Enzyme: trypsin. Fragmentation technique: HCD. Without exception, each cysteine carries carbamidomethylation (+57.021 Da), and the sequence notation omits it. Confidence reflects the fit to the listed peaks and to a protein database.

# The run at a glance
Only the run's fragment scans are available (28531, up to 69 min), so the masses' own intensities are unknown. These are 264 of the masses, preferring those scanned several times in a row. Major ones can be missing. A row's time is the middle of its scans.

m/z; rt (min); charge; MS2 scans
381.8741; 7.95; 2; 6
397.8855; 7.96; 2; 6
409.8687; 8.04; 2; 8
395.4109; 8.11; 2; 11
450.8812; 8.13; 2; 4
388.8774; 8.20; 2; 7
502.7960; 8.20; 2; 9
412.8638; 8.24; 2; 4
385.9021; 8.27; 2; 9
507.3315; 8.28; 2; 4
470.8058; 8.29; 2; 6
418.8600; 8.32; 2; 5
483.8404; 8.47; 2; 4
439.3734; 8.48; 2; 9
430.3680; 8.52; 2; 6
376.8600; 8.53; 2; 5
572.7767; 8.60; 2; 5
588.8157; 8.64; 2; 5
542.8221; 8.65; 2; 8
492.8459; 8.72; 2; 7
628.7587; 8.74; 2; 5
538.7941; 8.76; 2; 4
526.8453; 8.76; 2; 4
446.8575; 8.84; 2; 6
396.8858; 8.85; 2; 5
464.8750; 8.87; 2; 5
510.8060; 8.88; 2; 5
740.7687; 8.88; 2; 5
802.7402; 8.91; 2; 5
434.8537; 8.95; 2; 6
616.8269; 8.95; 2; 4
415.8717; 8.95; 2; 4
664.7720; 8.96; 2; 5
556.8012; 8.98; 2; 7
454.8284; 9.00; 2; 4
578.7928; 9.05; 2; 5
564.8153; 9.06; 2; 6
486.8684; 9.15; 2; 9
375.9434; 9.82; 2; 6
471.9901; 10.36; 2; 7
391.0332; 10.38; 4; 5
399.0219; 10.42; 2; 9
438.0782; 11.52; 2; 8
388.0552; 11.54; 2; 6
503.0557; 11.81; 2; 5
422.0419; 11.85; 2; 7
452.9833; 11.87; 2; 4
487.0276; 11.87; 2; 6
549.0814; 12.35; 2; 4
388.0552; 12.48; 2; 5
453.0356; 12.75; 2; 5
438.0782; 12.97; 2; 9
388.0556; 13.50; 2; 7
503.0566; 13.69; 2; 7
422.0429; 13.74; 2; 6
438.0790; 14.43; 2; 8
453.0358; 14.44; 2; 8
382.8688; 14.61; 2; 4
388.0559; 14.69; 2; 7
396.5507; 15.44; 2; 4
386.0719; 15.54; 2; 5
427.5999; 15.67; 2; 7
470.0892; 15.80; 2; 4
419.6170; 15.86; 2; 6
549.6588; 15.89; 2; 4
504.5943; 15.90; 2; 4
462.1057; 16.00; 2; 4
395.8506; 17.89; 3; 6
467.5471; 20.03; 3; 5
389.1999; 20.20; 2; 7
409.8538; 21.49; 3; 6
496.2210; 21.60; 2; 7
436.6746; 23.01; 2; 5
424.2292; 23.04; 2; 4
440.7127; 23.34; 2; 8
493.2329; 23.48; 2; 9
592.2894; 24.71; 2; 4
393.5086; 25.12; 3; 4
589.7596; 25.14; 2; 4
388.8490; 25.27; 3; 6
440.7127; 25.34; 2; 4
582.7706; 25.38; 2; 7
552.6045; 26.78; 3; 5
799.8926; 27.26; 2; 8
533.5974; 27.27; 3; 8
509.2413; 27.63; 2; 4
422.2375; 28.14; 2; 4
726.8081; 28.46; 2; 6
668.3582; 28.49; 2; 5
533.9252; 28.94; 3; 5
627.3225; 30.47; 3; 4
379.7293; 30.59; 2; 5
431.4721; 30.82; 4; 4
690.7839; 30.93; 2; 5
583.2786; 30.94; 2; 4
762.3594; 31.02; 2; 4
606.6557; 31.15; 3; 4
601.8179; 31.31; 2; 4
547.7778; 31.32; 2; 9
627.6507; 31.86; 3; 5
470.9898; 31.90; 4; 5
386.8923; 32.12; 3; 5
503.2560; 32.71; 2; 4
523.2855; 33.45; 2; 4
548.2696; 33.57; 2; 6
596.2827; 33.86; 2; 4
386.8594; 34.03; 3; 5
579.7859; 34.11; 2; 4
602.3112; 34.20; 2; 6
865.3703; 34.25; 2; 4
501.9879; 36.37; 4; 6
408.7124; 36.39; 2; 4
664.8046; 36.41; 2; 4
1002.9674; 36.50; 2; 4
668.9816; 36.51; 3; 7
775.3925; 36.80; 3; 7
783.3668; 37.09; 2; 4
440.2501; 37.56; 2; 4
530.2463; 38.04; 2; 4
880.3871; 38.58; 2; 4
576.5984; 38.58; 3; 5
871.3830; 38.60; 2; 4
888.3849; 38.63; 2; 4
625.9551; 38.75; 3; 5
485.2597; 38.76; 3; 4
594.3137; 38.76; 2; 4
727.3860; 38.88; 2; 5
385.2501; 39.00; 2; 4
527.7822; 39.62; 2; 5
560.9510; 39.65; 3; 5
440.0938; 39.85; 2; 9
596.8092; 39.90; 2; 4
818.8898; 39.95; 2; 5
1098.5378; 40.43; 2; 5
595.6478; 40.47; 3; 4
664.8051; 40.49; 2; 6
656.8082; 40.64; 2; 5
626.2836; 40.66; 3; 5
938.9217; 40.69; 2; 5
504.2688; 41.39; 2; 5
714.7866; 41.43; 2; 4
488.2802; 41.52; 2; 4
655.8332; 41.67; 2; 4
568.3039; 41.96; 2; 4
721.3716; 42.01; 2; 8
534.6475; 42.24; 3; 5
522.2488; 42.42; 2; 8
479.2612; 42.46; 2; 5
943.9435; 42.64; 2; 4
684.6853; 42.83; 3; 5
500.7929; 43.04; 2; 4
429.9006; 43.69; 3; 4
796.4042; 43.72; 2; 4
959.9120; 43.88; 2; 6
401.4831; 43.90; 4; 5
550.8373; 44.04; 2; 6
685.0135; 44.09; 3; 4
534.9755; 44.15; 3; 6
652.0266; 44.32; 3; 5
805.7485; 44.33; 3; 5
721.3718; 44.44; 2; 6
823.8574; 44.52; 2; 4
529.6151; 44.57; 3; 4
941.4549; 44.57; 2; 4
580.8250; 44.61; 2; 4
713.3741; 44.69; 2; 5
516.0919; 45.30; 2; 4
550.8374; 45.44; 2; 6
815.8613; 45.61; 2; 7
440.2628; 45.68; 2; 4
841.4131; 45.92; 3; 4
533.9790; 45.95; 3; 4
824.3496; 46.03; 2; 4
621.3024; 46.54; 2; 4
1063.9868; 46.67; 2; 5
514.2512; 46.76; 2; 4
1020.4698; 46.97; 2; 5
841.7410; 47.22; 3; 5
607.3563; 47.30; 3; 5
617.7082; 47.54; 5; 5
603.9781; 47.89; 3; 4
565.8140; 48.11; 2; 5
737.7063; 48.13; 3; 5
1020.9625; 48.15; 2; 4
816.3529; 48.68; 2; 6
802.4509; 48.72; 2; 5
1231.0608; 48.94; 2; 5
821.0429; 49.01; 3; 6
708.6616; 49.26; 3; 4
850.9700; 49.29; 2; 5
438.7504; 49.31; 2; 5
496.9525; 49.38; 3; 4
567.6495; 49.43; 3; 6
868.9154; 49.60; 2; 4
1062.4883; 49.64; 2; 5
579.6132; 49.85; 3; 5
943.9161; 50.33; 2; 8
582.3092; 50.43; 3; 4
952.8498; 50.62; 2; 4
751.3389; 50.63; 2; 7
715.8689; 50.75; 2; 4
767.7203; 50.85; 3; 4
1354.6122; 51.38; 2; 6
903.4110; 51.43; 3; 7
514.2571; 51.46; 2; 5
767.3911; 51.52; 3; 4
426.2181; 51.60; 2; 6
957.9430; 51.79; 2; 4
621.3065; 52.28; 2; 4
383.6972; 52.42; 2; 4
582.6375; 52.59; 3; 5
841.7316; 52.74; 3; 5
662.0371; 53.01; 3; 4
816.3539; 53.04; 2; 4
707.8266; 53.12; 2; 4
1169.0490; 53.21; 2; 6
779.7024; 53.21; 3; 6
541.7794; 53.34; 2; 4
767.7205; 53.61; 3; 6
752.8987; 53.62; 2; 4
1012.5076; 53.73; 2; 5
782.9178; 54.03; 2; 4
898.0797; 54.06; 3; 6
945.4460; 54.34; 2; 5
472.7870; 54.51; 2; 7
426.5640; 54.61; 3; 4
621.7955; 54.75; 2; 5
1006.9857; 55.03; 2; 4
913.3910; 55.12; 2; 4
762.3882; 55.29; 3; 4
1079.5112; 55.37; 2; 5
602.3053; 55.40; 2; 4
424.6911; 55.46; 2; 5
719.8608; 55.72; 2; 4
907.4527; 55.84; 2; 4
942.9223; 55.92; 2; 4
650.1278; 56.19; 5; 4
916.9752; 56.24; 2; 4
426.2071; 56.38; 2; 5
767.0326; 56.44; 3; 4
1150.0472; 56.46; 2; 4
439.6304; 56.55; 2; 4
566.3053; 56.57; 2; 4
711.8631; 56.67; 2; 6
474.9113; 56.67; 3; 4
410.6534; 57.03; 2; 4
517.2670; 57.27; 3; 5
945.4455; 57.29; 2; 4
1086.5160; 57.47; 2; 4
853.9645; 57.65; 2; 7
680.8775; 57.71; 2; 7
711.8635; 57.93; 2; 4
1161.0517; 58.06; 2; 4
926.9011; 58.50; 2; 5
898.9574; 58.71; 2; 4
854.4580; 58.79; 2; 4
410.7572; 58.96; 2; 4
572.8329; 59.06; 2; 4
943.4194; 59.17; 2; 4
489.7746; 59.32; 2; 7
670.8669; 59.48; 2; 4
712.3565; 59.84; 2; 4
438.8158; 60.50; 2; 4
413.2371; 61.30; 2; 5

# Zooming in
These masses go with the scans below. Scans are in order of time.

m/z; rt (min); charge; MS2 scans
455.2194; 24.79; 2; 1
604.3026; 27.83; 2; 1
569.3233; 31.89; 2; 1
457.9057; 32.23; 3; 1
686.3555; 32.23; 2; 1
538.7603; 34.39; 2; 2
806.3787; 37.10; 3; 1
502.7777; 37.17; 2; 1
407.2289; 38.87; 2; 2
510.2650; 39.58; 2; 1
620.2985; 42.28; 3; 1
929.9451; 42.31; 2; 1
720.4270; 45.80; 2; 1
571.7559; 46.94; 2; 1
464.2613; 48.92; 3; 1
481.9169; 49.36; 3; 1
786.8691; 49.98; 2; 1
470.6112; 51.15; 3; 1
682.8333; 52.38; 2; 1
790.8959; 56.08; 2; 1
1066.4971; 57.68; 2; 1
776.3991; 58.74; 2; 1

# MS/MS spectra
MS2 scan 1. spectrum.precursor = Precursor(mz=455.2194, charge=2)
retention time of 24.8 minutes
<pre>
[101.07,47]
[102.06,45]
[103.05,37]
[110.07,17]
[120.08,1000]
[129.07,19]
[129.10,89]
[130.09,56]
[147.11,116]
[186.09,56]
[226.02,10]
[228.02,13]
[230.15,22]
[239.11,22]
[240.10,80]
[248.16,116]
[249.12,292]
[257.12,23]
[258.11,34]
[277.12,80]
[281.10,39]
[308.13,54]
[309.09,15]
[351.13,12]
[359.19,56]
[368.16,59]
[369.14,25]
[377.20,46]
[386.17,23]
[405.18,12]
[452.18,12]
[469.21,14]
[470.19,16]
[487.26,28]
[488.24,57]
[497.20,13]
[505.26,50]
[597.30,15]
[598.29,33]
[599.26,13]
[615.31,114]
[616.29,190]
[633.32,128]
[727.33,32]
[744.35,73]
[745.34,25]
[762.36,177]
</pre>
Sequences that fit:
1) FEQQETK	confident, 99%
What each peak is:
101.07	Imm-Q
102.06	Imm-E
120.08	Imm-F
129.10	y1-H2O+
130.09	y1-NH3+
147.11	y1+
230.15	y2-H2O+
240.10	int(EQ-H2O)
248.16	y2+
249.12	a2+
257.12	int(QQ)
258.11	int(EQ)
277.12	b2+
359.19	y3-H2O+
368.16	int(EQQ-H2O)
377.20	y3+
386.17	int(EQQ)
405.18	b3+
488.24	y4-NH3+
505.26	y4+
615.31	y5-H2O+
616.29	y5-NH3+
633.32	y5+
744.35	y6-H2O+
762.36	y6+

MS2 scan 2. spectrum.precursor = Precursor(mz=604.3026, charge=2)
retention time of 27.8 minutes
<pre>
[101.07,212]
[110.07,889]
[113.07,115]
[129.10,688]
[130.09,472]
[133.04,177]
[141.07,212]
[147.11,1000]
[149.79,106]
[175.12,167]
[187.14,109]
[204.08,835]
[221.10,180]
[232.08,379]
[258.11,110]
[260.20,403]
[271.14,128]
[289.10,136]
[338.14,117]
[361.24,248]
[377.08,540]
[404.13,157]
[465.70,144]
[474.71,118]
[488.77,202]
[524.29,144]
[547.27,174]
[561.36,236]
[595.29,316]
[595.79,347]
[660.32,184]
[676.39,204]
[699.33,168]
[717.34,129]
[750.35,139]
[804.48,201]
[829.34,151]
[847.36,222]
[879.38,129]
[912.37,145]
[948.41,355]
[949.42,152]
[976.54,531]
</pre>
Sequences that fit:
1) CAGDKDTVTIK	confident, 99%
What each peak is:
129.10	y1-H2O+
130.09	y1-NH3+
133.04	a1+
147.11	y1+
204.08	a2+
232.08	b2+
260.20	y2+
289.10	b3+
361.24	y3+
404.13	b4+
465.70	b9-H2O++
474.71	b9++
488.77	y9++
524.29	y10++
561.36	y5+
595.29	precursor-H2O++
595.79	precursor-NH3++
676.39	y6+
804.48	y7+
829.34	b8-H2O+
847.36	b8+
948.41	b9+
976.54	y9+

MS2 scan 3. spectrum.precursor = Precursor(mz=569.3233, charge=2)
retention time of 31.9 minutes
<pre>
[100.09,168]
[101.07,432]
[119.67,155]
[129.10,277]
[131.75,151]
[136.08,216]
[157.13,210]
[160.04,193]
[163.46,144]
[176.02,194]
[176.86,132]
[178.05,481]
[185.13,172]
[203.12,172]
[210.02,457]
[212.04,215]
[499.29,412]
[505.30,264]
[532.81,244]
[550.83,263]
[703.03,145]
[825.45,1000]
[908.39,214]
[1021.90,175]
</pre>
Sequences that fit:
1) LAQPTQPINR	likely, 70%
2) something else	unlikely, 30%
What each peak is:
101.07	Imm-Q
157.13	a2+
185.13	b2+
499.29	y4+
825.45	y7+

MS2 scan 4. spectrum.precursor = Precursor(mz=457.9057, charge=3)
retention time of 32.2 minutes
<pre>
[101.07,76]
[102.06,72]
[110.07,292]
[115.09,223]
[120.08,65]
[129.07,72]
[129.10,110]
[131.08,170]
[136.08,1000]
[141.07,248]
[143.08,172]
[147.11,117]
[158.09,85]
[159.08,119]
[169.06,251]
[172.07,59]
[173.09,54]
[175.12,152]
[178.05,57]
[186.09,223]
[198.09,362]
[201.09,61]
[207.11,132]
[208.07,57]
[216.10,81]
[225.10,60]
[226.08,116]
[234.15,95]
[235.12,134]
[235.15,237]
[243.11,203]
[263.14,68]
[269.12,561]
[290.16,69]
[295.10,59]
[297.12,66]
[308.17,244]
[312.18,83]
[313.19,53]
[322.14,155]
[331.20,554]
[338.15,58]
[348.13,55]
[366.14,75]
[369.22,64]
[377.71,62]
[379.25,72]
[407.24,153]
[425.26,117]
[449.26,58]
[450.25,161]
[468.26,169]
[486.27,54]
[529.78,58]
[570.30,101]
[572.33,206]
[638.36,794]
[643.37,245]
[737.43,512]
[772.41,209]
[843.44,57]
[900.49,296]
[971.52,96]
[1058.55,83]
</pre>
Sequences that fit:
1) ANGASAYVGIHPSK	confident, 99%
What each peak is:
101.07	int(GA-CO)
110.07	Imm-H
129.07	int(GA)
129.10	y1-H2O+
131.08	int(AS-CO)
136.08	Imm-Y
141.07	int(AS-H2O)
147.11	y1+
158.09	a2+
159.08	int(AS)
169.06	b2-NH3+
172.07	int(NG)
186.09	b2+
198.09	int(GAS-H2O)
216.10	int(GAS)
225.10	b3-H2O+
226.08	b3-NH3+
234.15	y2+
235.12	int(HP)
235.15	int(YV-CO)
243.11	b3+
263.14	int(YV)
297.12	b4-NH3+
308.17	int(GIH)
313.19	y3-H2O+
322.14	int(SAY)
331.20	y3+
369.22	y7++
407.24	int(VGIH)
450.25	y4-H2O+
468.26	y4+
486.27	y9++
529.78	y10++
638.36	y6+
737.43	y7+
900.49	y8+
971.52	y9+
1058.55	y10+

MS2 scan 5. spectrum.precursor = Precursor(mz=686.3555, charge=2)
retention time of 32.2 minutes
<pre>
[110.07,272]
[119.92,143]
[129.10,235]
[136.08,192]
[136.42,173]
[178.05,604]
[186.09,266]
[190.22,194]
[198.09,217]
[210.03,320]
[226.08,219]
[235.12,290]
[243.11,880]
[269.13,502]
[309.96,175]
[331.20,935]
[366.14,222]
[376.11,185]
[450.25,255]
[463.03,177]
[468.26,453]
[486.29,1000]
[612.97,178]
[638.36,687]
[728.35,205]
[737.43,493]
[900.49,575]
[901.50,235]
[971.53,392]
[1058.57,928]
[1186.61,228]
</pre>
The same neutral mass as scan 4, in a different charge state and at about the same time. The peaks in common include scan 4's b3+, y3+, y4+, y6+, y7+, y8+, y9+ and y10+.
Sequences that fit:
1) ANGASAYVGIHPSK	confident, 99%
What each peak is:
110.07	Imm-H
129.10	y1-H2O+
136.08	Imm-Y
186.09	b2+
226.08	b3-NH3+
235.12	int(HP)
243.11	b3+
331.20	y3+
450.25	y4-H2O+
468.26	y4+
638.36	y6+
737.43	y7+
900.49	y8+
971.53	y9+
1058.57	y10+
1186.61	y12+

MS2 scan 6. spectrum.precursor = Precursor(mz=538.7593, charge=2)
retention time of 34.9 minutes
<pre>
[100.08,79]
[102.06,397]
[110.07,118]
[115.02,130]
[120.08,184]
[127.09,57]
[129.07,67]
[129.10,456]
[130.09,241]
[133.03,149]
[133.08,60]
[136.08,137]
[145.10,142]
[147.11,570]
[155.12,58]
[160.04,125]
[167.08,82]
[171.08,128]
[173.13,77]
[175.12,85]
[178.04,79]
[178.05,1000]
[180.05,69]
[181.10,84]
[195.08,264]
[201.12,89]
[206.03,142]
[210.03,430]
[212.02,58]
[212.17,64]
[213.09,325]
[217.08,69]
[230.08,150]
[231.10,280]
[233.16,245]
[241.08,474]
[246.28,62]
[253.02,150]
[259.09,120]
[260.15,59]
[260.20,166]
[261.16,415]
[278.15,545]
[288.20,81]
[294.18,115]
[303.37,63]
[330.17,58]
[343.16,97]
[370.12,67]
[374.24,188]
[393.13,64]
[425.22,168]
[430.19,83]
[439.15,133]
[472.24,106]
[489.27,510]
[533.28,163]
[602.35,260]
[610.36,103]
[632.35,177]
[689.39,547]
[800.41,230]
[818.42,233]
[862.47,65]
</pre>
Sequences that fit:
1) EEESLDNIK	confident, 99%
What each peak is:
102.06	a1+
129.10	y1-H2O+
130.09	y1-NH3+
147.11	y1+
231.10	a2+
241.08	b2-H2O+
259.09	b2+
260.20	y2+
343.16	int(LDN)
370.12	b3-H2O+
374.24	y3+
472.24	y4-NH3+
489.27	y4+
602.35	y5+
689.39	y6+
800.41	y7-H2O+
818.42	y7+

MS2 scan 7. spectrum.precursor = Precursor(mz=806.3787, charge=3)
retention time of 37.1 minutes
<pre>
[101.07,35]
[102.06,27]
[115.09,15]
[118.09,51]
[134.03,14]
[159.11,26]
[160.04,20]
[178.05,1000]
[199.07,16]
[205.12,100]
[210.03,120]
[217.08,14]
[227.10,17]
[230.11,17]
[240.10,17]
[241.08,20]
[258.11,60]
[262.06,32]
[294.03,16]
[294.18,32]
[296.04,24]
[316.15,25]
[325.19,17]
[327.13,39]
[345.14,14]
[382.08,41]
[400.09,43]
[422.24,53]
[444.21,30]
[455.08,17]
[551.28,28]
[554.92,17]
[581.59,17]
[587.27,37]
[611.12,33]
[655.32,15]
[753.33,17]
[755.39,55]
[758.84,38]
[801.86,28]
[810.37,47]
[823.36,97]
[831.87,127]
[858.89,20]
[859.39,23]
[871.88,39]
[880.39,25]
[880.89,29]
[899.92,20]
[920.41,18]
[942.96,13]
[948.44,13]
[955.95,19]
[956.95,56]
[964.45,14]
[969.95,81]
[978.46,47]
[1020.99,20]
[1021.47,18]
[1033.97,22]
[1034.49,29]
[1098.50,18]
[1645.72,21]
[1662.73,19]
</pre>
Sequences that fit:
1) R(+0.98)GEAGDKSERPEGYEPPVQESV	unlikely, 35%
2) something else	likely, 65%
What each peak is:
101.07	Imm-Q
102.06	Imm-E
118.09	y1+
205.12	y2+
240.10	int(GEA-H2O)
258.11	int(GEA)
294.18	int(PPV)
316.15	y3-H2O+
325.19	int(PVQ)
327.13	b3-NH3+
345.14	int(QES)
422.24	int(PPVQ)
444.21	y4-H2O+
551.28	int(PPVQE)
755.39	y7+
758.84	b14-NH3++
823.36	b15-NH3++
831.87	b15++
871.88	b16-NH3++
920.41	b17-NH3++
964.45	y17-H2O++
969.95	b18-NH3++
978.46	b18++
1033.97	b19-NH3++
1098.50	b20-NH3++
1645.72	b15-NH3+
1662.73	b15+

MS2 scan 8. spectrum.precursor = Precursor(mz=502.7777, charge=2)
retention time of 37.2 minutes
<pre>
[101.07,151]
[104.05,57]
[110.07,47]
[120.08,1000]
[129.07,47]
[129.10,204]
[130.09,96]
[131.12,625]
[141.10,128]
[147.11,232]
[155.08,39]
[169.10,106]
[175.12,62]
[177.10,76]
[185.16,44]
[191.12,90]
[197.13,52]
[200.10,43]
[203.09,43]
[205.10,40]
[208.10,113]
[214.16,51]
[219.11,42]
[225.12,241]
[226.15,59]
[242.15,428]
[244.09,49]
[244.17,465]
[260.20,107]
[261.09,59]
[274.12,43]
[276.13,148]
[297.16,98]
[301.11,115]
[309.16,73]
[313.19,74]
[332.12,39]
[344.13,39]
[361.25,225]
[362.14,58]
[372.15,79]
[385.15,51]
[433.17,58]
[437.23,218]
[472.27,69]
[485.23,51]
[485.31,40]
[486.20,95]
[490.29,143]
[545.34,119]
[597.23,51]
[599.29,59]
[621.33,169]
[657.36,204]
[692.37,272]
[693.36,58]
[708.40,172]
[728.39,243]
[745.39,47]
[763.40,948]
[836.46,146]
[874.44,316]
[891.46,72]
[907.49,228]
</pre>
Sequences that fit:
1) LQAAMETLK	confident, 99%
What each peak is:
101.07	Imm-Q
104.05	Imm-M
129.10	y1-H2O+
130.09	y1-NH3+
147.11	y1+
214.16	a2+
225.12	b2-NH3+
242.15	b2+
260.20	y2+
274.12	int(AAM)
313.19	b3+
344.13	int(MET-H2O)
361.25	y3+
362.14	int(MET)
437.23	y8-H2O++
472.27	y4-H2O+
490.29	y4+
621.33	y5+
692.37	y6+
745.39	y7-H2O+
763.40	y7+
874.44	y8-NH3+
891.46	y8+

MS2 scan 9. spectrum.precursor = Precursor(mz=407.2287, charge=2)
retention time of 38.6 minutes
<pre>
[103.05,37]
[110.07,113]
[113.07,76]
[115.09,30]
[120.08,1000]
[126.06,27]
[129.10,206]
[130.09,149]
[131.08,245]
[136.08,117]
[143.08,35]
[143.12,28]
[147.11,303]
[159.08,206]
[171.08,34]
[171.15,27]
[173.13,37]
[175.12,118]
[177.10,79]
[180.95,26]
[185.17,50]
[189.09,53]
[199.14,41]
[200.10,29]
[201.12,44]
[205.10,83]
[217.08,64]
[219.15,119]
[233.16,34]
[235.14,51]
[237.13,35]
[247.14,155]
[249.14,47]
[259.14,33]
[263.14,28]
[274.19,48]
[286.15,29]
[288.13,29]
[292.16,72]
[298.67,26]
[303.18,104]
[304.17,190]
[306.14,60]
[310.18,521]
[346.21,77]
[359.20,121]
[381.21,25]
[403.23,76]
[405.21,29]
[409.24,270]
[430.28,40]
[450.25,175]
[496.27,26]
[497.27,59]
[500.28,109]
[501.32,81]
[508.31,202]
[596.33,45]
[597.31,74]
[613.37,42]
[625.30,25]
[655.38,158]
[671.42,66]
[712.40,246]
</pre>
Sequences that fit:
1) TGFVVYK	confident, 99%
What each peak is:
120.08	Imm-F
129.10	y1-H2O+
130.09	y1-NH3+
131.08	a2+
136.08	Imm-Y
147.11	y1+
159.08	b2+
171.15	int(VV-CO)
177.10	int(GF-CO)
199.14	int(VV)
205.10	int(GF)
219.15	int(FV-CO)
235.14	int(VY-CO)
247.14	int(FV)
263.14	int(VY)
288.13	b3-H2O+
292.16	y2-H2O+
304.17	int(GFV)
306.14	b3+
310.18	y2+
346.21	int(FVV)
403.23	int(GFVV)
405.21	b4+
409.24	y3+
508.31	y4+
655.38	y5+
712.40	y6+

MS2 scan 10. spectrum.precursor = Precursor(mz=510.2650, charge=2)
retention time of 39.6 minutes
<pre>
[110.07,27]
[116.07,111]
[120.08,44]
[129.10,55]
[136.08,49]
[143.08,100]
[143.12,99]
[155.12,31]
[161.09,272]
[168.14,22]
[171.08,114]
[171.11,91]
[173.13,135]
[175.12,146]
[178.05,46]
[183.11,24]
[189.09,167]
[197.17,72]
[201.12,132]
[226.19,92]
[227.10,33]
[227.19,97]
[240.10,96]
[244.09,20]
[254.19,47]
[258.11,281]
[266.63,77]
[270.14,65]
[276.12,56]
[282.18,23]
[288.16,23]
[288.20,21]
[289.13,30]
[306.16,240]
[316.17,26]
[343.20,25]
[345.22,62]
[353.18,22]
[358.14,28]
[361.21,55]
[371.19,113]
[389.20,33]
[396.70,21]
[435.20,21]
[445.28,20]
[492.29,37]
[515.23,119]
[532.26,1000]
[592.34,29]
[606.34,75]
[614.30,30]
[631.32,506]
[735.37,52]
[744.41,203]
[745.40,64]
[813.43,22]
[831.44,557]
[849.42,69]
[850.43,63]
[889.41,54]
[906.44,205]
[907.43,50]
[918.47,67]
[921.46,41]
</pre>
Sequences that fit:
1) TSSIVPEMR	confident, 99%
What each peak is:
161.09	a2+
171.08	b2-H2O+
173.13	int(SI-CO)
175.12	y1+
183.11	int(SI-H2O)
189.09	b2+
201.12	int(SI)
227.10	int(PE)
258.11	b3-H2O+
266.63	y4++
270.14	int(SSI-H2O)
276.12	b3+
288.16	int(SSI)
289.13	y2-NH3+
306.16	y2+
316.17	y5++
358.14	int(PEM)
361.21	a4+
371.19	b4-H2O+
389.20	b4+
435.20	y3+
515.23	y4-NH3+
532.26	y4+
614.30	y5-NH3+
631.32	y5+
744.41	y6+
813.43	y7-H2O+
831.44	y7+
918.47	y8+

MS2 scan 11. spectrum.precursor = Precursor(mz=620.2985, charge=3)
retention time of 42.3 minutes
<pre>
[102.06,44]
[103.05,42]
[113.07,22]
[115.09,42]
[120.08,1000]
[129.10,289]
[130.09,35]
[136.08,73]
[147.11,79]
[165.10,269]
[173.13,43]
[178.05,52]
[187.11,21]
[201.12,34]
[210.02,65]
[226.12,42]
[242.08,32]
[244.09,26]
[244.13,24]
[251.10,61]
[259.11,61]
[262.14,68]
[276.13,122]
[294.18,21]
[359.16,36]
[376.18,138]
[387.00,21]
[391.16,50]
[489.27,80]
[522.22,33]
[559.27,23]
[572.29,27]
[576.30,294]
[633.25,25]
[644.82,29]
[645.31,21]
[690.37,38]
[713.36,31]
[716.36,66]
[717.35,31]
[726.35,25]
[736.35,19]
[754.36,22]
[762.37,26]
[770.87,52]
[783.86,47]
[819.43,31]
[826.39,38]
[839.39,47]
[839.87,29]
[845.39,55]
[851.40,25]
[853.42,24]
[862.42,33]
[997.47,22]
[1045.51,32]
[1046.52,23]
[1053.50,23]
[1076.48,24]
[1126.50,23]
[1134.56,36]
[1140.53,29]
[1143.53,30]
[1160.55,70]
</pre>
Sequences that fit:
1) FQDYKDSLER(+0.98)SLNDK	probable, 90%
What each peak is:
102.06	Imm-E
120.08	Imm-F
129.10	y1-H2O+
130.09	y1-NH3+
136.08	Imm-Y
147.11	y1+
173.13	int(SL-CO)
201.12	int(SL)
244.09	int(QD)
244.13	y2-H2O+
259.11	b2-NH3+
262.14	y2+
276.13	b2+
359.16	y3-NH3+
376.18	y3+
391.16	b3+
489.27	y4+
522.22	int(DYKD)
559.27	y5-NH3+
576.30	y5+
644.82	y11-NH3++
716.36	y6-NH3+
726.35	y12-NH3++
783.86	y13-NH3++
845.39	y7-NH3+
862.42	y7+
997.47	b8+
1045.51	y9-NH3+
1126.50	b9+
1160.55	y10-NH3+

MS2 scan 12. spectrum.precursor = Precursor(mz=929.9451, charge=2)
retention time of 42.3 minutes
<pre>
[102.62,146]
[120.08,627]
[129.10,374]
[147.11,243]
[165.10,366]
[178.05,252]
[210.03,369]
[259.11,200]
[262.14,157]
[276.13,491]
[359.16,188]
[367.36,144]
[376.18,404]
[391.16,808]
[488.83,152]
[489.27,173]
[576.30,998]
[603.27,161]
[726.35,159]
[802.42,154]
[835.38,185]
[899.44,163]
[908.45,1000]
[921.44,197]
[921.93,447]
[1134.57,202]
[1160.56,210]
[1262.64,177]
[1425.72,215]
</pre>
Same neutral mass as scan 11, in a different charge state and at about the same time. A modification may sit on another residue here, which would move the fragments between the two sites. Recurring here: scan 11's b2+, b3+, y1+ and y2+.
Sequences that fit:
1) FQDYKDSLERSLN(+0.98)DK	possible, 50%
2) FQDYKDSLERSLNDK as its M+1 isotope	unlikely, 35%
What each peak is (first sequence):
120.08	Imm-F
129.10	y1-H2O+
147.11	y1+
259.11	b2-NH3+
262.14	y2+
276.13	b2+
359.16	y3-H2O+
391.16	b3+
726.35	y12-NH3++
921.44	precursor-NH3++
1160.56	y10-NH3+

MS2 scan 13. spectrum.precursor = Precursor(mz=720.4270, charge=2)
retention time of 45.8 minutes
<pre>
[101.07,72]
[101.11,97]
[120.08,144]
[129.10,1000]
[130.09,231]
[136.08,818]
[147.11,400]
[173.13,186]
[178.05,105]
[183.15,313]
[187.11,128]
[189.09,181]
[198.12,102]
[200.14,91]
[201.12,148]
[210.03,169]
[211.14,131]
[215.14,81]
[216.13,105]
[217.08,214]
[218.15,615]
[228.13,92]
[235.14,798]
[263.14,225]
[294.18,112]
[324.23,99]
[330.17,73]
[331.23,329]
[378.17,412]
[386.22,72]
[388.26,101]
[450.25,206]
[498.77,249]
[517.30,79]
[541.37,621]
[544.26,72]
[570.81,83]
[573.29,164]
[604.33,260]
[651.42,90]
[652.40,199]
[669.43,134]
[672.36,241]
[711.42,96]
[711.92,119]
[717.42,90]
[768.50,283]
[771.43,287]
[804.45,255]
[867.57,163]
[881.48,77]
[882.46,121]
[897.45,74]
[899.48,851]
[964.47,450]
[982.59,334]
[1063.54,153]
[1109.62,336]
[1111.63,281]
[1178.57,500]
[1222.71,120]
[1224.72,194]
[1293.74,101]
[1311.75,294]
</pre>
Sequences that fit:
1) KSLEDVVQPIIAK	confident, 99%
What each peak is:
101.07	Imm-Q
101.11	a1+
129.10	y1-H2O+
130.09	y1-NH3+
147.11	y1+
183.15	int(PI-CO)
198.12	b2-H2O+
200.14	y2-H2O+
201.12	y2-NH3+
211.14	int(PI)
216.13	b2+
218.15	y2+
228.13	int(VQ)
324.23	int(PII)
330.17	int(SLE)
331.23	y3+
386.22	b7++
450.25	b8++
498.77	b9++
541.37	y5+
573.29	b5+
652.40	y6-NH3+
669.43	y6+
672.36	b6+
711.42	precursor-H2O++
711.92	precursor-NH3++
768.50	y7+
771.43	b7+
867.57	y8+
881.48	b8-H2O+
882.46	b8-NH3+
899.48	b8+
982.59	y9+
1109.62	b10+
1111.63	y10+
1222.71	b11+
1224.72	y11+
1293.74	b12+
1311.75	y12+
Apparently also in the isolation window: YVDVCSISELQK [z=2] - b2+ 263.14, b3+ 378.17, y3+ 388.26, y4+ 517.30, y5+ 604.33, y6+ 717.42, y7+ 804.45, y8+ 964.47, y9+ 1063.54, y10+ 1178.57

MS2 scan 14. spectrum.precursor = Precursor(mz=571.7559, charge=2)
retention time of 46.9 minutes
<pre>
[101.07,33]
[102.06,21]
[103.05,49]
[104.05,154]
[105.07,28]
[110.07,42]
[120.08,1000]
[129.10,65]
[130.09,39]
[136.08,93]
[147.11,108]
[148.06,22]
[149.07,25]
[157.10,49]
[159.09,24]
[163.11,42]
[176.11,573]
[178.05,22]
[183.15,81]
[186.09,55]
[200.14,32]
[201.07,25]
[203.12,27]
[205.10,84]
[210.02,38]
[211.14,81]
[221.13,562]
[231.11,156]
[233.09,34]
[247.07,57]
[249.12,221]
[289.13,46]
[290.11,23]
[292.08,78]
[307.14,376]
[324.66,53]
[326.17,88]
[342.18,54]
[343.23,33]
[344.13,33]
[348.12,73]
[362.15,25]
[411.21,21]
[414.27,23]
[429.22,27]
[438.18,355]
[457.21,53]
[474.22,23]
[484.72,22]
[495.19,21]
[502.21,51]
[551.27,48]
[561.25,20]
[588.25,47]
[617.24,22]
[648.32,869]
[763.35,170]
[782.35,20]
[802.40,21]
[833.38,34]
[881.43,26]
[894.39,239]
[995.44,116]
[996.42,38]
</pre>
Sequences that fit:
1) FTMDPIMCK	confident, 99%
What each peak is:
104.05	Imm-M
120.08	Imm-F
129.10	y1-H2O+
130.09	y1-NH3+
147.11	y1+
183.15	int(PI-CO)
205.10	int(TM-CO)
211.14	int(PI)
221.13	a2+
231.11	b2-H2O+
233.09	int(TM)
247.07	int(MD)
249.12	b2+
289.13	y2-H2O+
292.08	int(MC)
307.14	y2+
324.66	y5++
326.17	int(DPI)
342.18	int(PIM)
344.13	int(MDP)
348.12	int(TMD)
362.15	b3-H2O+
438.18	y3+
457.21	int(MDPI)
495.19	b4+
502.21	int(PIMC)
551.27	y4+
648.32	y5+
763.35	y6+
894.39	y7+
995.44	y8+

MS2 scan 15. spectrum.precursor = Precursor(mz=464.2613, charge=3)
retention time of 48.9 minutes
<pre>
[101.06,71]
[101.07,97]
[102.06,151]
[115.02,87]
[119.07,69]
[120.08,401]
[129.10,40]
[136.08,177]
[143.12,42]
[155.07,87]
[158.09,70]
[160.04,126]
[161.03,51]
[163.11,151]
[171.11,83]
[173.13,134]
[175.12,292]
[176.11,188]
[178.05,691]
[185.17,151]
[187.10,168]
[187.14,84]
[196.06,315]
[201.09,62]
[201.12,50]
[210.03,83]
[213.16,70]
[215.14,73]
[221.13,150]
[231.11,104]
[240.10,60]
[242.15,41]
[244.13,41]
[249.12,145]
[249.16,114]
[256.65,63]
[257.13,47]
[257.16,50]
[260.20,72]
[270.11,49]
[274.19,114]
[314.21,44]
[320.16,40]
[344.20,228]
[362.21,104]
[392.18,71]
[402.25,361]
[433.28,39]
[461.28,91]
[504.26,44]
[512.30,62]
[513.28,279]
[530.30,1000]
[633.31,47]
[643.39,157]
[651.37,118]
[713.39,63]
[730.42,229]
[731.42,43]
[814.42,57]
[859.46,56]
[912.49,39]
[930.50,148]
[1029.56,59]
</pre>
Sequences that fit:
1) FTIVAESLQQVR	confident, 99%
What each peak is:
101.07	Imm-Q
102.06	Imm-E
120.08	Imm-F
143.12	int(VA-CO)
158.09	y1-NH3+
171.11	int(VA)
173.13	int(SL-CO)
175.12	y1+
185.17	int(IV-CO)
187.14	int(TI-CO)
201.09	int(AE)
201.12	int(SL)
213.16	int(IV)
215.14	int(TI)
221.13	a2+
231.11	b2-H2O+
242.15	int(LQ)
249.12	b2+
257.13	int(QQ)
257.16	y2-NH3+
274.19	y2+
314.21	int(TIV)
344.20	b3-H2O+
362.21	b3+
402.25	y3+
433.28	a4+
461.28	b4+
512.30	y4-H2O+
513.28	y4-NH3+
530.30	y4+
643.39	y5+
713.39	y6-NH3+
730.42	y6+
859.46	y7+
912.49	y8-H2O+
930.50	y8+
1029.56	y9+

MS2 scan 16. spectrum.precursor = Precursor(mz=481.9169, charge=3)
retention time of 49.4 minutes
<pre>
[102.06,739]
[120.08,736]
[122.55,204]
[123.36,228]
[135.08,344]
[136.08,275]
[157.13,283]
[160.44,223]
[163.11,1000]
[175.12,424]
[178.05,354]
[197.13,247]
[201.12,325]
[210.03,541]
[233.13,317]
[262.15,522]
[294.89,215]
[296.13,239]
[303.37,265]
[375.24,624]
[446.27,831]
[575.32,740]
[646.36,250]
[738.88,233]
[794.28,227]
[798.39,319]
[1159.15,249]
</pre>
Sequences that fit:
1) LPDTIEEAEALSR	confident, 99%
What each peak is:
102.06	Imm-E
175.12	y1+
262.15	y2+
375.24	y3+
446.27	y4+
575.32	y5+
646.36	y6+
798.39	b7+

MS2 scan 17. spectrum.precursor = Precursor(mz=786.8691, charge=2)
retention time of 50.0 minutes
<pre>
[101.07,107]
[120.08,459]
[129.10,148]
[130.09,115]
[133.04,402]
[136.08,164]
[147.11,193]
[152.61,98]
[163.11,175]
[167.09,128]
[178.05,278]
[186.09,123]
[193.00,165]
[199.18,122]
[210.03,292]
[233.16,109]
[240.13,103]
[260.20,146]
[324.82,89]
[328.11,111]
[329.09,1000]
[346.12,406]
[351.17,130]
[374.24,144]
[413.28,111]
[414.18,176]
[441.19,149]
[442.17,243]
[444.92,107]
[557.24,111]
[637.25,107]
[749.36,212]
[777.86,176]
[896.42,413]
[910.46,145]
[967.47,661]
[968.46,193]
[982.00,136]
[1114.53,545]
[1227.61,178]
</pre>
Sequences that fit:
1) QGCLFAFCNTNIK	confident, 99%
What each peak is:
101.07	a1+
120.08	Imm-F
129.10	y1-H2O+
130.09	y1-NH3+
133.04	Imm-C(cam)
147.11	y1+
186.09	b2+
260.20	y2+
328.11	b3-H2O+
329.09	b3-NH3+
346.12	b3+
374.24	y3+
441.19	b4-H2O+
442.17	b4-NH3+
749.36	y6+
777.86	precursor-H2O++
896.42	y7+
967.47	y8+
1114.53	y9+
1227.61	y10+

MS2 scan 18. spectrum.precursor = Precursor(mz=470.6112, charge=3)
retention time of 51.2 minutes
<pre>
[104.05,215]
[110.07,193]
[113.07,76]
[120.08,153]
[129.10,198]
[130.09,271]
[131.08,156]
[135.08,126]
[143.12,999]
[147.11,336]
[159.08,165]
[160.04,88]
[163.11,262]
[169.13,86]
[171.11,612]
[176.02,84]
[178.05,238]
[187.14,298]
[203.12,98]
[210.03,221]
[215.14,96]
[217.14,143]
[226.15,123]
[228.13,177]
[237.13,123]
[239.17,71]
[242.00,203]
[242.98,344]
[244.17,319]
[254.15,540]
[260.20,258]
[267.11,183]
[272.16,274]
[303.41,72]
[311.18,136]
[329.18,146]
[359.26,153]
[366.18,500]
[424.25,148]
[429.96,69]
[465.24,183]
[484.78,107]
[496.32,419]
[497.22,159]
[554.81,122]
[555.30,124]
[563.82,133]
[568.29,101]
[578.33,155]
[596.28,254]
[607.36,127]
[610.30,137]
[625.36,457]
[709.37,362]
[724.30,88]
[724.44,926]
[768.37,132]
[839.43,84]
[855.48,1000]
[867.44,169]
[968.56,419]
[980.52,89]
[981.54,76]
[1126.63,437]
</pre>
Sequences that fit:
1) LGIGTLMVEHVLK	confident, 99%
What each peak is:
104.05	Imm-M
110.07	Imm-H
129.10	y1-H2O+
130.09	y1-NH3+
131.08	int(GT-CO)
143.12	a2+
147.11	y1+
159.08	int(GT)
171.11	b2+
187.14	int(TL-CO)
215.14	int(TL)
228.13	int(GIG)
237.13	int(HV)
254.15	int(IGT-H2O)
260.20	y2+
267.11	int(EH)
272.16	int(IGT)
329.18	int(GIGT)
359.26	y3+
366.18	int(VEH)
424.25	b5-H2O+
465.24	int(VEHV)
484.78	y8++
496.32	y4+
497.22	int(MVEH)
554.81	y10-H2O++
555.30	y10-NH3++
563.82	y10++
607.36	y5-H2O+
625.36	y5+
724.44	y6+
855.48	y7+
968.56	y8+
1126.63	y10+

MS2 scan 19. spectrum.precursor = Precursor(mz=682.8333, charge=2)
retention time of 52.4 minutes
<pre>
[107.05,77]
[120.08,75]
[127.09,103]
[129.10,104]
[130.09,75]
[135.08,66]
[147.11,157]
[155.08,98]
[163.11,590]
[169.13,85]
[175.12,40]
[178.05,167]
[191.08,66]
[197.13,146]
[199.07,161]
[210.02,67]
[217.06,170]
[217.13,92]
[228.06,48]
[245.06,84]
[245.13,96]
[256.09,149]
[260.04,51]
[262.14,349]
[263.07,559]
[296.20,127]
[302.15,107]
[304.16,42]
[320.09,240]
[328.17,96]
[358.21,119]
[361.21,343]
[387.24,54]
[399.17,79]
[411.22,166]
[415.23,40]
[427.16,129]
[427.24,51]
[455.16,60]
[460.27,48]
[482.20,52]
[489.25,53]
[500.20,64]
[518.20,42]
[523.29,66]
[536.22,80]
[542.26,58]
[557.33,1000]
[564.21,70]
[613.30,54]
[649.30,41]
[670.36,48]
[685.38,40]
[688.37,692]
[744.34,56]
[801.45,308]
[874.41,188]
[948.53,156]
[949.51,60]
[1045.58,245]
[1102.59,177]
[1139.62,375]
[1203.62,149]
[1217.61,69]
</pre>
Sequences that fit:
1) M(+15.99)DGPFIMPVVDK	confident, 99%
What each peak is:
120.08	Imm-F
127.09	int(GP-CO)
129.10	y1-H2O+
130.09	y1-NH3+
147.11	y1+
155.08	int(GP)
169.13	int(PV-CO)
197.13	int(PV)
199.07	b2-CH4SO+
217.13	int(IM-CO)
245.06	b2-H2O+
245.13	int(IM)
256.09	b3-CH4SO+
262.14	y2+
263.07	b2+
296.20	int(PVV)
302.15	int(GPF)
320.09	b3+
328.17	int(MPV)
358.21	int(PFI)
361.21	y3+
411.22	int(PVVD)
415.23	int(GPFI)
427.24	int(MPVV)
460.27	y4+
489.25	int(PFIM)
523.29	y9++
536.22	a5+
557.33	y5+
564.21	b5+
613.30	b6-CH4SO+
670.36	y6-H2O+
685.38	int(PFIMPV)
688.37	y6+
744.34	b7-CH4SO+
801.45	y7+
948.53	y8+
1045.58	y9+
1102.59	y10+
1217.61	y11+

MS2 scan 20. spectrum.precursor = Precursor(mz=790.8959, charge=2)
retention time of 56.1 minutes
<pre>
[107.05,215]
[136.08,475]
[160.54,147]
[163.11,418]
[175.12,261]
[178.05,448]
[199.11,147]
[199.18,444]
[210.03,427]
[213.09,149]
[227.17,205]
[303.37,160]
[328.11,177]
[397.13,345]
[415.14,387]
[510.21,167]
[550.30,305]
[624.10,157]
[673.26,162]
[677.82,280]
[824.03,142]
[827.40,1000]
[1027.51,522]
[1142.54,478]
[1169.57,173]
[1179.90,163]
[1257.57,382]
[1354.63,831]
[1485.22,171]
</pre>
Sequences that fit:
1) ILPDDSIYNFVER	probable, 90%
What each peak is:
136.08	Imm-Y
175.12	y1+
199.18	a2+
213.09	int(PD)
227.17	b2+
328.11	int(PDD)
415.14	int(PDDS)
550.30	y4+
677.82	y11++
827.40	y6+
1027.51	y8+
1142.54	y9+
1257.57	y10+
1354.63	y11+

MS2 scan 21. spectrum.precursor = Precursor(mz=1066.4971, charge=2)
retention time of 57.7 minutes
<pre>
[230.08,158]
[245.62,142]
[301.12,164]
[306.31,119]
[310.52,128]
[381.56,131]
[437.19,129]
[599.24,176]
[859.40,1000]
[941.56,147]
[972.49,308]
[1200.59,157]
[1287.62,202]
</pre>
Sequences that fit:
1) DNASQTDLSDILPEDLEEK	probable, 90%
What each peak is:
230.08	b2+
301.12	b3+
599.24	b6-H2O+
859.40	y7+
972.49	y8+
1200.59	y10+
1287.62	y11+

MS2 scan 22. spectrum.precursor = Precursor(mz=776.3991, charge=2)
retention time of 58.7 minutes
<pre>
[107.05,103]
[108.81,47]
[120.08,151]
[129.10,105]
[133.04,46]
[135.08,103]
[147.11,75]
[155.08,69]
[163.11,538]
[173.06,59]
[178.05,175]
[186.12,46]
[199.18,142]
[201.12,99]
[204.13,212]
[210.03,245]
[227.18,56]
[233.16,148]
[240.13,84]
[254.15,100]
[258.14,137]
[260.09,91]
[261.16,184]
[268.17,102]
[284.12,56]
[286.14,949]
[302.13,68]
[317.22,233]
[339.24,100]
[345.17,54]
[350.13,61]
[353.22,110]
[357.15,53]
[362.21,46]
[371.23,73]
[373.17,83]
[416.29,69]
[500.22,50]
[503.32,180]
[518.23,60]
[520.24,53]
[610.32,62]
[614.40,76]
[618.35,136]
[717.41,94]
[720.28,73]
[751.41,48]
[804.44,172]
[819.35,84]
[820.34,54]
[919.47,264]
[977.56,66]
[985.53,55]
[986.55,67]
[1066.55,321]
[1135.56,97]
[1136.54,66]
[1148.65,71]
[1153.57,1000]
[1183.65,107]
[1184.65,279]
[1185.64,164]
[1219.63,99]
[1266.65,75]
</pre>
Sequences that fit:
1) GDLISFDSVDSVLGK	confident, 99%
What each peak is:
120.08	Imm-F
129.10	y1-H2O+
147.11	y1+
173.06	b2+
186.12	y2-H2O+
199.18	int(LI-CO)
201.12	int(IS)
204.13	y2+
227.18	int(LI)
258.14	a3+
286.14	b3+
302.13	int(DSV)
317.22	y3+
350.13	int(SFD)
416.29	y4+
503.32	y5+
618.35	y6+
717.41	y7+
919.47	y9+
1066.55	y10+
1135.56	y11-H2O+
1136.54	y11-NH3+
1153.57	y11+
1266.65	y12+

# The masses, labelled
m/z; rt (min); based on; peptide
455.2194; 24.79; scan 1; FEQQETK
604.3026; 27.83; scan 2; CAGDKDTVTIK
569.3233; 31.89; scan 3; LAQPTQPINR (uncertain)
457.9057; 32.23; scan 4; ANGASAYVGIHPSK
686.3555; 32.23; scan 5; ANGASAYVGIHPSK
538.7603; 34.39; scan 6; EEESLDNIK
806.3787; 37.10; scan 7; R(+0.98)GEAGDKSERPEGYEPPVQESV (only a guess)
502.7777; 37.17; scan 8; LQAAMETLK
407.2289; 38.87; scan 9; TGFVVYK
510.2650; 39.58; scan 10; TSSIVPEMR
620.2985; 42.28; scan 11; FQDYKDSLER(+0.98)SLNDK
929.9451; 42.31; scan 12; FQDYKDSLERSLN(+0.98)DK (uncertain)
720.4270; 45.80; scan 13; KSLEDVVQPIIAK
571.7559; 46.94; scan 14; FTMDPIMCK
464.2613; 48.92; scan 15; FTIVAESLQQVR
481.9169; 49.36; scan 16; LPDTIEEAEALSR
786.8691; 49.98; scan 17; QGCLFAFCNTNIK
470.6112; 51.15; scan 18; LGIGTLMVEHVLK
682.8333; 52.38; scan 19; M(+15.99)DGPFIMPVVDK
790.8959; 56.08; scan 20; ILPDDSIYNFVER
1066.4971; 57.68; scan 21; DNASQTDLSDILPEDLEEK
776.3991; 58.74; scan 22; GDLISFDSVDSVLGK